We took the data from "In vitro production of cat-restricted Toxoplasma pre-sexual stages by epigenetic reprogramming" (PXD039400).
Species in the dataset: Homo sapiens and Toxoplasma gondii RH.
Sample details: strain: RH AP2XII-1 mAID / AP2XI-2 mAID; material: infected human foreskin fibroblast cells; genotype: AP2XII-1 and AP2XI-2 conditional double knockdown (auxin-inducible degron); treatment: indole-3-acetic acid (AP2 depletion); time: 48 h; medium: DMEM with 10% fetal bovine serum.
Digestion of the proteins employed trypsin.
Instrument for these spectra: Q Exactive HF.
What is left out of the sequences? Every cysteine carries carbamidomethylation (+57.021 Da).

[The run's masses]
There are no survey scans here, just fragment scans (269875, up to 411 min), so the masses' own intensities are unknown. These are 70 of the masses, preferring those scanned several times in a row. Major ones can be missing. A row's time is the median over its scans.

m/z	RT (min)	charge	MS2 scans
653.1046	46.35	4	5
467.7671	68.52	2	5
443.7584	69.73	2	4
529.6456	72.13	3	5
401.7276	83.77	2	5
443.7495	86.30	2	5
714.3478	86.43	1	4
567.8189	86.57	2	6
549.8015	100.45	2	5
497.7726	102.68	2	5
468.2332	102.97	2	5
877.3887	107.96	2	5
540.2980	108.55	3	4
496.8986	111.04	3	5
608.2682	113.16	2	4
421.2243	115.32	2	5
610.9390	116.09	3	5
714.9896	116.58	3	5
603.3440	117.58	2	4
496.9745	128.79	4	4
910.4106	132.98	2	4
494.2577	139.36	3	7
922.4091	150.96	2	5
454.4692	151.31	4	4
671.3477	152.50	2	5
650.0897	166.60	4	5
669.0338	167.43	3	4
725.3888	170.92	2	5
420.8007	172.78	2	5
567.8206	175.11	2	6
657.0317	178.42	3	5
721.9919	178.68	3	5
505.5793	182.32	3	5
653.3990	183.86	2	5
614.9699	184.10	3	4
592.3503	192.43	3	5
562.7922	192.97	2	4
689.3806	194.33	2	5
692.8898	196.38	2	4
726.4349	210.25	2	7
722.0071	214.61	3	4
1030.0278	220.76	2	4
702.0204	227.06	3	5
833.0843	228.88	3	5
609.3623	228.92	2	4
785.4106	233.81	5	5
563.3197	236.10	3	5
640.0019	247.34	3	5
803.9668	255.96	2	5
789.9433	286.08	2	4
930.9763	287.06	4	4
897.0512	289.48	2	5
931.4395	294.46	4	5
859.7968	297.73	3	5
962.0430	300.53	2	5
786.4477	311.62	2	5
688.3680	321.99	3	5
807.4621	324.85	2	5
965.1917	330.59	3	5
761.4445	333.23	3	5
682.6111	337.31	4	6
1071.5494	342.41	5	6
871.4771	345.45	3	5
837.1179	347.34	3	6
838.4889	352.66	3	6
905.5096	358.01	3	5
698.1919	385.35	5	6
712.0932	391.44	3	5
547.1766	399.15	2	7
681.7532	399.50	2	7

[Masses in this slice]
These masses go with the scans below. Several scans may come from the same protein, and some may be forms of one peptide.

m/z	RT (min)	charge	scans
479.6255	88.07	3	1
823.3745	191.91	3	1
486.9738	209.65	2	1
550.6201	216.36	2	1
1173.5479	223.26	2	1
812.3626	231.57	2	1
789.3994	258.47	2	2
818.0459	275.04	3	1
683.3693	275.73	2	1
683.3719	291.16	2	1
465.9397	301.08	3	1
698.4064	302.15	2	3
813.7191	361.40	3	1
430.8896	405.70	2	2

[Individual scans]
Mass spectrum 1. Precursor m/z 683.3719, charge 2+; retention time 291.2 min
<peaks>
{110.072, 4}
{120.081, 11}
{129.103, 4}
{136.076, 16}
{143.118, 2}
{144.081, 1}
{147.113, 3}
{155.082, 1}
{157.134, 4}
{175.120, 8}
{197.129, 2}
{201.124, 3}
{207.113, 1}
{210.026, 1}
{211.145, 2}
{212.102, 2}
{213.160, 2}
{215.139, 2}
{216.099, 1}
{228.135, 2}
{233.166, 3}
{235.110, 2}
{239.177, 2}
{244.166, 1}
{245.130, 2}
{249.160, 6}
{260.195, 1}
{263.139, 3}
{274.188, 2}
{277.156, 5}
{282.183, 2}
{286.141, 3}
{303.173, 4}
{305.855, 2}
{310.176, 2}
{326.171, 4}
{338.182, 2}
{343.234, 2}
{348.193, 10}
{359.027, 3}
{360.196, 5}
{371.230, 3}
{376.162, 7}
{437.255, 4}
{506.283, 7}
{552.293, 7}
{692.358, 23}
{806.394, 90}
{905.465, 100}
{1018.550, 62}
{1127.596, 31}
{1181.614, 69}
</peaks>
Fragment assignments: 175.120 is y1 +R, 692.358 is y4 +WIW[+31.9898], 806.394 is y5 +N, 905.465 is y6 +V, 1018.550 is y7 +L, 1181.614 is y8 +Y, 348.193 is b3 +ALY, 376.162 is y2-NH3, 157.134 is a2, 213.160 is LV internal, 249.160 is LY-CO internal, 277.156 is LY internal, 136.076 is immonium Y
What it could be: {"ALYLVNWIW[+31.9898]R": "90%"}
From: ER lumen protein-retaining receptor 2 (KDELR2, P33947, Homo sapiens)

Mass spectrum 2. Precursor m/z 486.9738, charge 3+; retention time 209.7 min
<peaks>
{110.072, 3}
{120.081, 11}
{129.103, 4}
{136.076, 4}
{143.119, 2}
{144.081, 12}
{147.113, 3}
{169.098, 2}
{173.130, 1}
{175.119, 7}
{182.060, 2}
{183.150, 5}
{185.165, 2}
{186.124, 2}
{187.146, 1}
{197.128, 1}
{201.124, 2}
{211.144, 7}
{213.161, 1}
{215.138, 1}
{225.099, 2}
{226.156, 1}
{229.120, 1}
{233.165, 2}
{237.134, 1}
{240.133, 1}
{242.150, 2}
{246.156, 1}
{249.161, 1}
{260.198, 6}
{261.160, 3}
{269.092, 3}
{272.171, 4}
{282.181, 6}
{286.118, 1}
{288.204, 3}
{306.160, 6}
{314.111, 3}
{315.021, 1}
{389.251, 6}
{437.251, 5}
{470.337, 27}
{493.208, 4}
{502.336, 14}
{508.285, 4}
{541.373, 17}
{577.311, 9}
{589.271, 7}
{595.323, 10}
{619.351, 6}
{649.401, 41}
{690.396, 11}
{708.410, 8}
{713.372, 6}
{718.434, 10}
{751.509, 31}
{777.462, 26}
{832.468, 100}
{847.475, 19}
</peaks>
Fragment assignments: 147.113 is y1 +K, 260.198 is y2 +L, 187.146 is y3(2+) +L, 470.337 is y4 +P, 541.373 is y5 +A, 751.509 is y7 +PL, 508.285 is b5, 595.323 is b6 +S, 708.410 is b7 +L, 129.103 is y1-H2O, 577.311 is b6-H2O, 690.396 is b7-H2O, 282.181 is PLA internal, 437.251 is SLVH internal, 110.072 is immonium H
What it could be: {"ASLVHSLPLAPLLK": "99%"}
From: Tetratricopeptide repeat-containing protein (BN1205_033600, B9QH26, Toxoplasma gondii)

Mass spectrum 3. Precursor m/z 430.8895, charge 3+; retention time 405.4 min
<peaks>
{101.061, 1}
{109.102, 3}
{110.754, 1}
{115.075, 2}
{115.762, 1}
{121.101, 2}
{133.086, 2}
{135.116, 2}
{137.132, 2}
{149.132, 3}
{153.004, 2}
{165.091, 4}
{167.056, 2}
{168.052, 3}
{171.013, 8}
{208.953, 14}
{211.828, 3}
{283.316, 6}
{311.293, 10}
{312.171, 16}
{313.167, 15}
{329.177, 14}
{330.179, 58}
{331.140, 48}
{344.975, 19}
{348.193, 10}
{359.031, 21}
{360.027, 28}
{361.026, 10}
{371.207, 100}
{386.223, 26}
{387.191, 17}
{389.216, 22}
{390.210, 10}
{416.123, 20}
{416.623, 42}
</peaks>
Fragment assignments: no ion series assigned
What it could be: no reliable match

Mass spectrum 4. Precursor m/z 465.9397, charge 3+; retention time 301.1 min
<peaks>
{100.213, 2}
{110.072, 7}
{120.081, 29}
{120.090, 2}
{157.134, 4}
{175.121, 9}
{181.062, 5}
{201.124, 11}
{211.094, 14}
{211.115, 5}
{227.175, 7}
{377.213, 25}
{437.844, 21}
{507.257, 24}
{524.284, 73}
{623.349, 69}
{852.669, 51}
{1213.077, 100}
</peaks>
Fragment assignments: 175.121 is y1 +R, 377.213 is y3 +TT, 524.284 is y4 +F, 623.349 is y5 +V, 507.257 is y4-NH3, 227.175 is LL internal, 120.081 is immonium F
What it could be: {"SQLLFALVFTTR": "45%", "SQILFALVFTTR": "45%"}
From: ER lumen protein-retaining receptor 2 (KDELR2, P33947, Homo sapiens) (or a close relative)

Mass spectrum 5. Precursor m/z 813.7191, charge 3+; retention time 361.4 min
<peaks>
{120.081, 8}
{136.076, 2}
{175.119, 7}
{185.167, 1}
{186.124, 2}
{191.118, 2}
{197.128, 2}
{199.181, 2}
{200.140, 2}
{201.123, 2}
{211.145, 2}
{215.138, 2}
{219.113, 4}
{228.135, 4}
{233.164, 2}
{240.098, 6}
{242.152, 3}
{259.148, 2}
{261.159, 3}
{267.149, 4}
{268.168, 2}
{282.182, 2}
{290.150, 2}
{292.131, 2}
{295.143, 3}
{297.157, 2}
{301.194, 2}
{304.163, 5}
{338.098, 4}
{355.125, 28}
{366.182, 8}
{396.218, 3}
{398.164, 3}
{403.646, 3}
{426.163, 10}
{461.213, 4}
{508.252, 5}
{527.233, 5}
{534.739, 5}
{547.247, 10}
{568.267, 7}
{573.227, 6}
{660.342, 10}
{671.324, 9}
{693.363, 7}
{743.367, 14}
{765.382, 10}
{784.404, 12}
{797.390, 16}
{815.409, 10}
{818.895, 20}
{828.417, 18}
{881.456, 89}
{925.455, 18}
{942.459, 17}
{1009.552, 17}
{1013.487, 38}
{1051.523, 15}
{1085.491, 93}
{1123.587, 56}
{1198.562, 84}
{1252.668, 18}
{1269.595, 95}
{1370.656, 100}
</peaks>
Fragment assignments: 175.119 is y1 +R, 304.163 is y2 +E, 547.247 is y4 +NE, 660.342 is y5 +I, 797.390 is y6 +H, 925.455 is y7 +Q, 1085.491 is y8 +C, 1198.562 is y9 +L, 1269.595 is y10 +A, 1370.656 is y11 +T, 534.739 is y8-NH3(2+), 240.098 is b2-H2O, 355.125 is b3-H2O, 426.163 is b4-H2O, 573.227 is b5-H2O, 191.118 is AF-CO internal, 197.128 is LT-H2O internal, 200.140 is IN-CO internal, 215.138 is LT internal, 219.113 is AF internal, 228.135 is IN internal, 233.164 is FL-CO internal, 261.159 is FL internal, 267.149 is FF-CO internal, 290.150 is AFA internal, 295.143 is FF internal, 366.182 is FAF internal, 120.081 is immonium F
What it could be: {"EQDAFAFFLTALCQHINEER": "99%"}
From: Tetratricopeptide repeat-containing protein (BN1205_033600, B9QH26, Toxoplasma gondii)

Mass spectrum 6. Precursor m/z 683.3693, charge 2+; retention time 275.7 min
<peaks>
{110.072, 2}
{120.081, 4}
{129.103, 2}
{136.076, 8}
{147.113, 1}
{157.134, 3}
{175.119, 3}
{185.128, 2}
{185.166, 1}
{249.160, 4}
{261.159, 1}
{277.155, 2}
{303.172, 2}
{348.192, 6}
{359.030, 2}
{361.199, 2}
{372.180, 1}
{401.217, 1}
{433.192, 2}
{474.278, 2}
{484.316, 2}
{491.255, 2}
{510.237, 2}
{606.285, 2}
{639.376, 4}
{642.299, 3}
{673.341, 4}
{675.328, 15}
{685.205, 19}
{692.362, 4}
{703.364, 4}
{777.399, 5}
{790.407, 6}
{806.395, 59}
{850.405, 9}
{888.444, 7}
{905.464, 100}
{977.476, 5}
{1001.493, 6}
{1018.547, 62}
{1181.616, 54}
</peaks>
Same precursor as scan 1, but 15 min earlier. A modification may sit on another residue here, which would move the fragments between the two sites. Recurring here: scan 1's b3, y1, y5, y6, y7 and y8.
Fragment assignments: 175.119 is y1 +R, 361.199 is y2 +W, 474.278 is y3 +I, 806.395 is y5 +NW[+31.9898], 905.464 is y6 +V, 1018.547 is y7 +L, 1181.616 is y8 +Y, 185.128 is b2 +AL, 348.192 is b3 +Y, 675.328 is y4-NH3, 888.444 is y6-NH3, 157.134 is a2, 249.160 is LY-CO internal, 277.155 is LY internal, 136.076 is immonium Y
What it could be: {"ALYLVNW[+31.9898]IWR": "90%"}
From: ER lumen protein-retaining receptor 2 (KDELR2, P33947, Homo sapiens)

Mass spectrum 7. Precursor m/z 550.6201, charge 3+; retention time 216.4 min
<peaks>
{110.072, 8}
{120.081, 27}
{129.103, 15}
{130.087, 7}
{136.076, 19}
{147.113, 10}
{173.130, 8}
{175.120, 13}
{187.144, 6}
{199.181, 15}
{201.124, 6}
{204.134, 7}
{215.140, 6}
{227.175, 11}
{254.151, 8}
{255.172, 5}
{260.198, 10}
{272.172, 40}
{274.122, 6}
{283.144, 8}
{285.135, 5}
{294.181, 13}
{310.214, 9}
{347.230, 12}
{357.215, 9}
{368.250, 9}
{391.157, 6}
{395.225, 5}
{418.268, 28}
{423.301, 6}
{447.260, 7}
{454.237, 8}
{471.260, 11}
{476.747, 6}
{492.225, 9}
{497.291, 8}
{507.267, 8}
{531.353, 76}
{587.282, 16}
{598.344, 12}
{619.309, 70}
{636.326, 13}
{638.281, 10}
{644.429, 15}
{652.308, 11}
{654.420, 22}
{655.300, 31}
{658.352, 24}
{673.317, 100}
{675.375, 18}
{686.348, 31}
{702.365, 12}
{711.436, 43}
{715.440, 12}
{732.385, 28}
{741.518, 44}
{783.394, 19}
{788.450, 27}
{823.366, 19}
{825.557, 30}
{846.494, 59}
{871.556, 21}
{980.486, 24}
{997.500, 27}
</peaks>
Fragment assignments: 147.113 is y1 +K, 260.198 is y2 +L, 347.230 is y3 +S, 418.268 is y4 +A, 531.353 is y5 +L, 846.494 is y8 +DSI, 357.215 is b3 +KDL, 471.260 is b4 +N, 673.317 is b6 +SD, 129.103 is y1-H2O, 130.087 is y1-NH3, 201.124 is y4-NH3(2+)
What it could be: {"KDLNSDMDSILASLK": "99%"}
From: Trifunctional enzyme subunit alpha, mitochondrial (HADHA, P40939, Homo sapiens)

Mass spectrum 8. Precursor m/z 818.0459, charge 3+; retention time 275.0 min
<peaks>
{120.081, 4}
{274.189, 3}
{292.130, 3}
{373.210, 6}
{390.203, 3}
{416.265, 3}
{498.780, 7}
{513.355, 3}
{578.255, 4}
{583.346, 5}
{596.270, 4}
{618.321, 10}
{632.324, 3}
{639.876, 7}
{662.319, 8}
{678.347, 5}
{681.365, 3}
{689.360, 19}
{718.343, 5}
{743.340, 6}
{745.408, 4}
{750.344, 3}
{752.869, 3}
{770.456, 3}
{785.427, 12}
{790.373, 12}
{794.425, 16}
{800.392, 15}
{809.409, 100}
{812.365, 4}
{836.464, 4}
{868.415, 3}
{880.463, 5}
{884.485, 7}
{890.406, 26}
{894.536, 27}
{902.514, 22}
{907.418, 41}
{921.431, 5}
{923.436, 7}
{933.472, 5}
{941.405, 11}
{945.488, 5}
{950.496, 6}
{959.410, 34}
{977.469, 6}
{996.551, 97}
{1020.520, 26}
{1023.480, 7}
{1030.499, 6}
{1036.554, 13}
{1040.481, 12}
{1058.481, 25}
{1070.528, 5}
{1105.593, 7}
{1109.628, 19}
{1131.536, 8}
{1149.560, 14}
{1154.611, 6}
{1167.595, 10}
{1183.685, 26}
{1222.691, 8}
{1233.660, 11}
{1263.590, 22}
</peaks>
Fragment assignments: 416.265 is y3 +QIR, 618.321 is y5 +SD, 689.360 is y6 +A, 907.418 is y7 +W[+31.9898], 1020.520 is y8 +I, 1149.560 is y9 +E, 1263.590 is y10 +N, 596.270 is b5, 743.340 is b6 +F, 959.410 is b8 +SE, 1058.481 is b9 +V, 890.406 is y7-NH3, 1131.536 is y9-H2O, 578.255 is b5-H2O, 941.405 is b8-H2O, 1040.481 is b9-H2O, 812.365 is precursor-NH3(3+), 120.081 is immonium F
What it could be: {"ELHSEFSEVMNEIW[+31.9898]ASDQIR": "90%"}
From: Trifunctional enzyme subunit alpha, mitochondrial (HADHA, P40939, Homo sapiens)

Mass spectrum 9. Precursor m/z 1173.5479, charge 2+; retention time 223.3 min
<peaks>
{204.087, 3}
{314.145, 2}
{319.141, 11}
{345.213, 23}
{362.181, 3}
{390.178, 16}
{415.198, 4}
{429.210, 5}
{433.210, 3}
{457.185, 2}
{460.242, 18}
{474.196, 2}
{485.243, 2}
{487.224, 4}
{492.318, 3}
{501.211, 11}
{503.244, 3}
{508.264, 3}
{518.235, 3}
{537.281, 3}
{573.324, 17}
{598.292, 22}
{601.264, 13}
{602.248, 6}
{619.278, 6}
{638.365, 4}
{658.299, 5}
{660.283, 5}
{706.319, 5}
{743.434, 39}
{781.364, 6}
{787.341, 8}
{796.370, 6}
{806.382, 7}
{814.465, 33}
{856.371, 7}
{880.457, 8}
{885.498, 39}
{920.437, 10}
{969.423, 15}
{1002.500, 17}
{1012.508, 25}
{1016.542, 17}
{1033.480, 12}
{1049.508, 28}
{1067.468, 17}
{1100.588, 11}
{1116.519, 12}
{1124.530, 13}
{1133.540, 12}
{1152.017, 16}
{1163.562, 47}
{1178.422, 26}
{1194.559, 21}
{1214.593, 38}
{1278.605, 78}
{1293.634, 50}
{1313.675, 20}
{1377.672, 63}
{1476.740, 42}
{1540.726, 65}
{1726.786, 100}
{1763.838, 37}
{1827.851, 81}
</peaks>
Fragment assignments: no ion series assigned
What it could be: no reliable match
Several fragments fit a peptide of similar m/z: GFNAQTGEYVDM[+15.9949]MAAGIIDPTK (2+, m/z 1173.05): 319.141 is b3, 345.213 is y3, 390.178 is b4, 460.242 is y4, 518.235 is b5, 573.324 is y5, 743.434 is y7, 814.465 is y8, 1016.542 is y10, 1278.605 is y12, 1377.672 is y13, 1827.851 is y17

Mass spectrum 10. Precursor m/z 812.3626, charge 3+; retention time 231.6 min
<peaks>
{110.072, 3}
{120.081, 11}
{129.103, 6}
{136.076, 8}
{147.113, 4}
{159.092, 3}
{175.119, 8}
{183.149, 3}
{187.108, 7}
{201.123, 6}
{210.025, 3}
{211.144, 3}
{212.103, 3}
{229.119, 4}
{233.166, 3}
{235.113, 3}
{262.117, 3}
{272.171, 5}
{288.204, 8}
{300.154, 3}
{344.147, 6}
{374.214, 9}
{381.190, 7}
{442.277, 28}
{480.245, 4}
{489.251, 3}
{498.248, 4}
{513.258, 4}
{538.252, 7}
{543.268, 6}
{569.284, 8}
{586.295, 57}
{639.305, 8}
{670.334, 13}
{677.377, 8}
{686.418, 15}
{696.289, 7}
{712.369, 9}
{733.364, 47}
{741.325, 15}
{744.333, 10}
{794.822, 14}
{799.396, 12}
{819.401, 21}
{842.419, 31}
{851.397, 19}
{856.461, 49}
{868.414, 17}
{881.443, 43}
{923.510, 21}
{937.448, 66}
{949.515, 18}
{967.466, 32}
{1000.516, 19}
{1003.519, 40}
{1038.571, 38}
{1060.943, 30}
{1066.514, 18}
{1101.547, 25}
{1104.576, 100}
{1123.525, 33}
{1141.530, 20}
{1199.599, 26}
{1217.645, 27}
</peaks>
Fragment assignments: no ion series assigned
What it could be: not identified

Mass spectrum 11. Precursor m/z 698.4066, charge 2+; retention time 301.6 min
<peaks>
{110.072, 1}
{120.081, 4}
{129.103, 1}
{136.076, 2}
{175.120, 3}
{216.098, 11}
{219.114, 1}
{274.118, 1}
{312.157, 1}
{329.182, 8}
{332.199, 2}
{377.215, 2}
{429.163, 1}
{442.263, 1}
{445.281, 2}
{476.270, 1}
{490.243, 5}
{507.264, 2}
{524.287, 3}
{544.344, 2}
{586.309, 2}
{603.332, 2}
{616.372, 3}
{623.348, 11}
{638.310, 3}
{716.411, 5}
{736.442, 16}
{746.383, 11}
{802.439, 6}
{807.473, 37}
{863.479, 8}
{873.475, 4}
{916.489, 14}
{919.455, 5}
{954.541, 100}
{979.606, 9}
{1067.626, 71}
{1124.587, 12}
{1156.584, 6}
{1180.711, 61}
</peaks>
Fragment assignments: 175.120 is y1 +R, 377.215 is y3 +TT, 524.287 is y4 +F, 623.348 is y5 +V, 736.442 is y6 +L, 807.473 is y7 +A, 954.541 is y8 +F, 1067.626 is y9 +L, 1180.711 is y10 +L, 216.098 is b2 +SQ, 329.182 is b3 +L, 442.263 is b4 +L, 312.157 is b3-NH3, 219.114 is FA internal, 332.199 is LFA internal, 445.281 is LLFA internal, 120.081 is immonium F
What it could be: {"SQLLFALVFTTR": "50%", "SQILFALVFTTR": "50%"}
From: ER lumen protein-retaining receptor 2 (KDELR2, P33947, Homo sapiens) (or a close relative)

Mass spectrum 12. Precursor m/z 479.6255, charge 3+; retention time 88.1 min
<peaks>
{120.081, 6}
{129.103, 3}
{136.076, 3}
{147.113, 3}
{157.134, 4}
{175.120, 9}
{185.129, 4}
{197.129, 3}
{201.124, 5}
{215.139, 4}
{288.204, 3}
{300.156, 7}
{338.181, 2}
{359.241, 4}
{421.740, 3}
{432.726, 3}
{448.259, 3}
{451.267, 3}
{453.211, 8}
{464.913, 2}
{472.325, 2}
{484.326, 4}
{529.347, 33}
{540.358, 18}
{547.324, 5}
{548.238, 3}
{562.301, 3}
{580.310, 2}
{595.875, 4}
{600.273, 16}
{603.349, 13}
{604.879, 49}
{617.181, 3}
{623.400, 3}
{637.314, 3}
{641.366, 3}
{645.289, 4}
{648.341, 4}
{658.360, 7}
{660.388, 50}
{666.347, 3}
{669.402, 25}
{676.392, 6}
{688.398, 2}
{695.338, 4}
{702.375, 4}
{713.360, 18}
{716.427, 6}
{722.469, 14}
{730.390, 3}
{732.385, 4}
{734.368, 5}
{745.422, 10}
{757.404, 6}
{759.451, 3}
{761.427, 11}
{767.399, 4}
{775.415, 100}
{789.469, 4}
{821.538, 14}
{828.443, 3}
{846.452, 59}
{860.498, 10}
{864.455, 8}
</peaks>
Fragment assignments: 175.120 is y1 +R, 288.204 is y2 +L, 484.326 is y4 +PV, 540.358 is y10(2+), 604.879 is y11(2+) +E, 669.402 is y12(2+) +E, 623.400 is y5-NH3, 722.469 is y6-NH3, 821.538 is y7-NH3, 595.875 is y11-H2O(2+), 201.124 is a2
What it could be: {"VEEGALVVRPVLR": "99%"}
From: Hemolysin, putative (BN1205_090090, B6KFJ4, Toxoplasma gondii)

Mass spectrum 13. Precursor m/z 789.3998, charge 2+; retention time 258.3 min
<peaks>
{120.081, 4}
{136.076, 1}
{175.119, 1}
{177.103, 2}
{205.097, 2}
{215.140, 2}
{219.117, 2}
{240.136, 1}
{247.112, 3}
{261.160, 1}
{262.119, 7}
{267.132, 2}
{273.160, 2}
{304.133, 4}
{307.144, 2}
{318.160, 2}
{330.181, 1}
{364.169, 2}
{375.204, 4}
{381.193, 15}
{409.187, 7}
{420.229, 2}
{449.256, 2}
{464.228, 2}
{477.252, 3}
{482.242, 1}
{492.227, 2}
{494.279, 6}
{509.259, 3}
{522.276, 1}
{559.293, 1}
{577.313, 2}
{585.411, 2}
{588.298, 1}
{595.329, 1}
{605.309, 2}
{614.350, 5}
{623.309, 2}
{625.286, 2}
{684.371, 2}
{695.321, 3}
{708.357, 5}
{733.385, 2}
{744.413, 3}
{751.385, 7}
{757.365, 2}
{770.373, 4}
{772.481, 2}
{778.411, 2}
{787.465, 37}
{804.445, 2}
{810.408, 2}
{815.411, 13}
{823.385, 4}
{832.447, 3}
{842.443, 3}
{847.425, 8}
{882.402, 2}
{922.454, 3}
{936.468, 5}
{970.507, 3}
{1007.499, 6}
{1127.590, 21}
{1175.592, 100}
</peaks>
Fragment assignments: 175.119 is y1 +R, 577.313 is y5, 708.357 is y6 +M, 823.385 is y7 +D, 936.468 is y8 +L, 1007.499 is y9 +A, 1175.592 is y11 +PA, 588.298 is y11(2+), 247.112 is b2 +M[+15.9949]V, 304.133 is b3 +G, 240.136 is b3-CH4SO, 482.242 is b5-H2O, 219.117 is a2
What it could be: {"M[+15.9949]VGVPAALDMMLTGR": "99%"}
From: Trifunctional enzyme subunit alpha, mitochondrial (HADHA, P40939, Homo sapiens)

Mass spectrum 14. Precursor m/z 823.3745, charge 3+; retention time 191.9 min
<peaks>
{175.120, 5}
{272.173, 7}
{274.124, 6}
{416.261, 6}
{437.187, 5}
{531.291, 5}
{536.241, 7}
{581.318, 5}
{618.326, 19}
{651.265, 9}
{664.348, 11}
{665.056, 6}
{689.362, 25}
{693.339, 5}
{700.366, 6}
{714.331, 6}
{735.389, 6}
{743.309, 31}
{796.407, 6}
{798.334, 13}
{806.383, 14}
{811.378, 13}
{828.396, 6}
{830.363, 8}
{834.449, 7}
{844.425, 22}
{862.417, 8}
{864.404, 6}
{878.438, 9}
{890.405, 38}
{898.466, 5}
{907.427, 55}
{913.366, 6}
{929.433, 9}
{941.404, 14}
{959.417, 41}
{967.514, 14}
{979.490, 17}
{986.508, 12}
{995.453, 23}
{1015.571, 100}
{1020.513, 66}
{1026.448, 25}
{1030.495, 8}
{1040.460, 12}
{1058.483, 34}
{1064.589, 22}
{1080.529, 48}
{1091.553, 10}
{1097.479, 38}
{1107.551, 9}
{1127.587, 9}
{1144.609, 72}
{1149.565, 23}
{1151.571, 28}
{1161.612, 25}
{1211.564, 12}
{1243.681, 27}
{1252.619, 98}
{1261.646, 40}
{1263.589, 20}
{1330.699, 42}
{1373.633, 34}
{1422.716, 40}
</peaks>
Relative to scan 8, this peptide measures about 15.99 Da heavier. The peaks in common include that scan's b9, y3, y5, y6, y7, y8, y9 and y10.
Fragment assignments: 175.120 is y1 +R, 416.261 is y3 +QI, 531.291 is y4 +D, 618.326 is y5 +S, 689.362 is y6 +A, 907.427 is y7 +W[+31.9898], 1020.513 is y8 +I, 1149.565 is y9 +E, 1263.589 is y10 +N, 830.363 is b7, 959.417 is b8 +E, 1058.483 is b9 +V, 890.405 is y7-NH3, 811.378 is y13-NH3(2+), 941.404 is b8-H2O, 1040.460 is b9-H2O
What it could be: {"ELHSEFSEVM[+15.9949]NEIW[+31.9898]ASDQIR": "90%"}
From: Trifunctional enzyme subunit alpha, mitochondrial (HADHA, P40939, Homo sapiens)

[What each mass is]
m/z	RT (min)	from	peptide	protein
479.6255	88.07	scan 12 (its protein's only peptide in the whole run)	VEEGALVVRPVLR	Hemolysin, putative (B6KFJ4) (rests on one peptide)
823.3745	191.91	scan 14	ELHSEFSEVM[+15.9949]NEIW[+31.9898]ASDQIR	HADHA
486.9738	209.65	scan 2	ASLVHSLPLAPLLK	Tetratricopeptide repeat-containing protein (B9QH26)
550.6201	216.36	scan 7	KDLNSDMDSILASLK	HADHA
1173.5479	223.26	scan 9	not assigned	-
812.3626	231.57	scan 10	not assigned	-
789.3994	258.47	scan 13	M[+15.9949]VGVPAALDMMLTGR	HADHA
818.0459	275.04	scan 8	ELHSEFSEVMNEIW[+31.9898]ASDQIR	HADHA
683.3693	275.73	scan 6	ALYLVNW[+31.9898]IWR	KDELR2
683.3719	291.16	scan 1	ALYLVNWIW[+31.9898]R	KDELR2
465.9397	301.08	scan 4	SQLLFALVFTTR (I or L uncertain)	KDELR2 (or a close relative)
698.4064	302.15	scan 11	SQLLFALVFTTR (I or L uncertain)	KDELR2 (or a close relative)
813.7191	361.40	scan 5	EQDAFAFFLTALCQHINEER	Tetratricopeptide repeat-containing protein (B9QH26)
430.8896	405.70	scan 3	not assigned	-

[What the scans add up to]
- Scans 1, 4, 6 and 11: 2 peptides of ER lumen protein-retaining receptor 2 (KDELR2, P33947, Homo sapiens). These scans cover residues 36-47 and 160-169 of its 212 residues. 1 of the peptides could also come from a close relative.
- Scans 2 and 5: 2 peptides of Tetratricopeptide repeat-containing protein (BN1205_033600, B9QH26, Toxoplasma gondii). These scans cover residues 365-378 and 529-548 of its 695 residues.
- Scans 7, 8, 13 and 14: 3 peptides of Trifunctional enzyme subunit alpha, mitochondrial (HADHA, P40939, Homo sapiens). These scans cover residues 67-86, 191-205 and 646-660 of its 763 residues.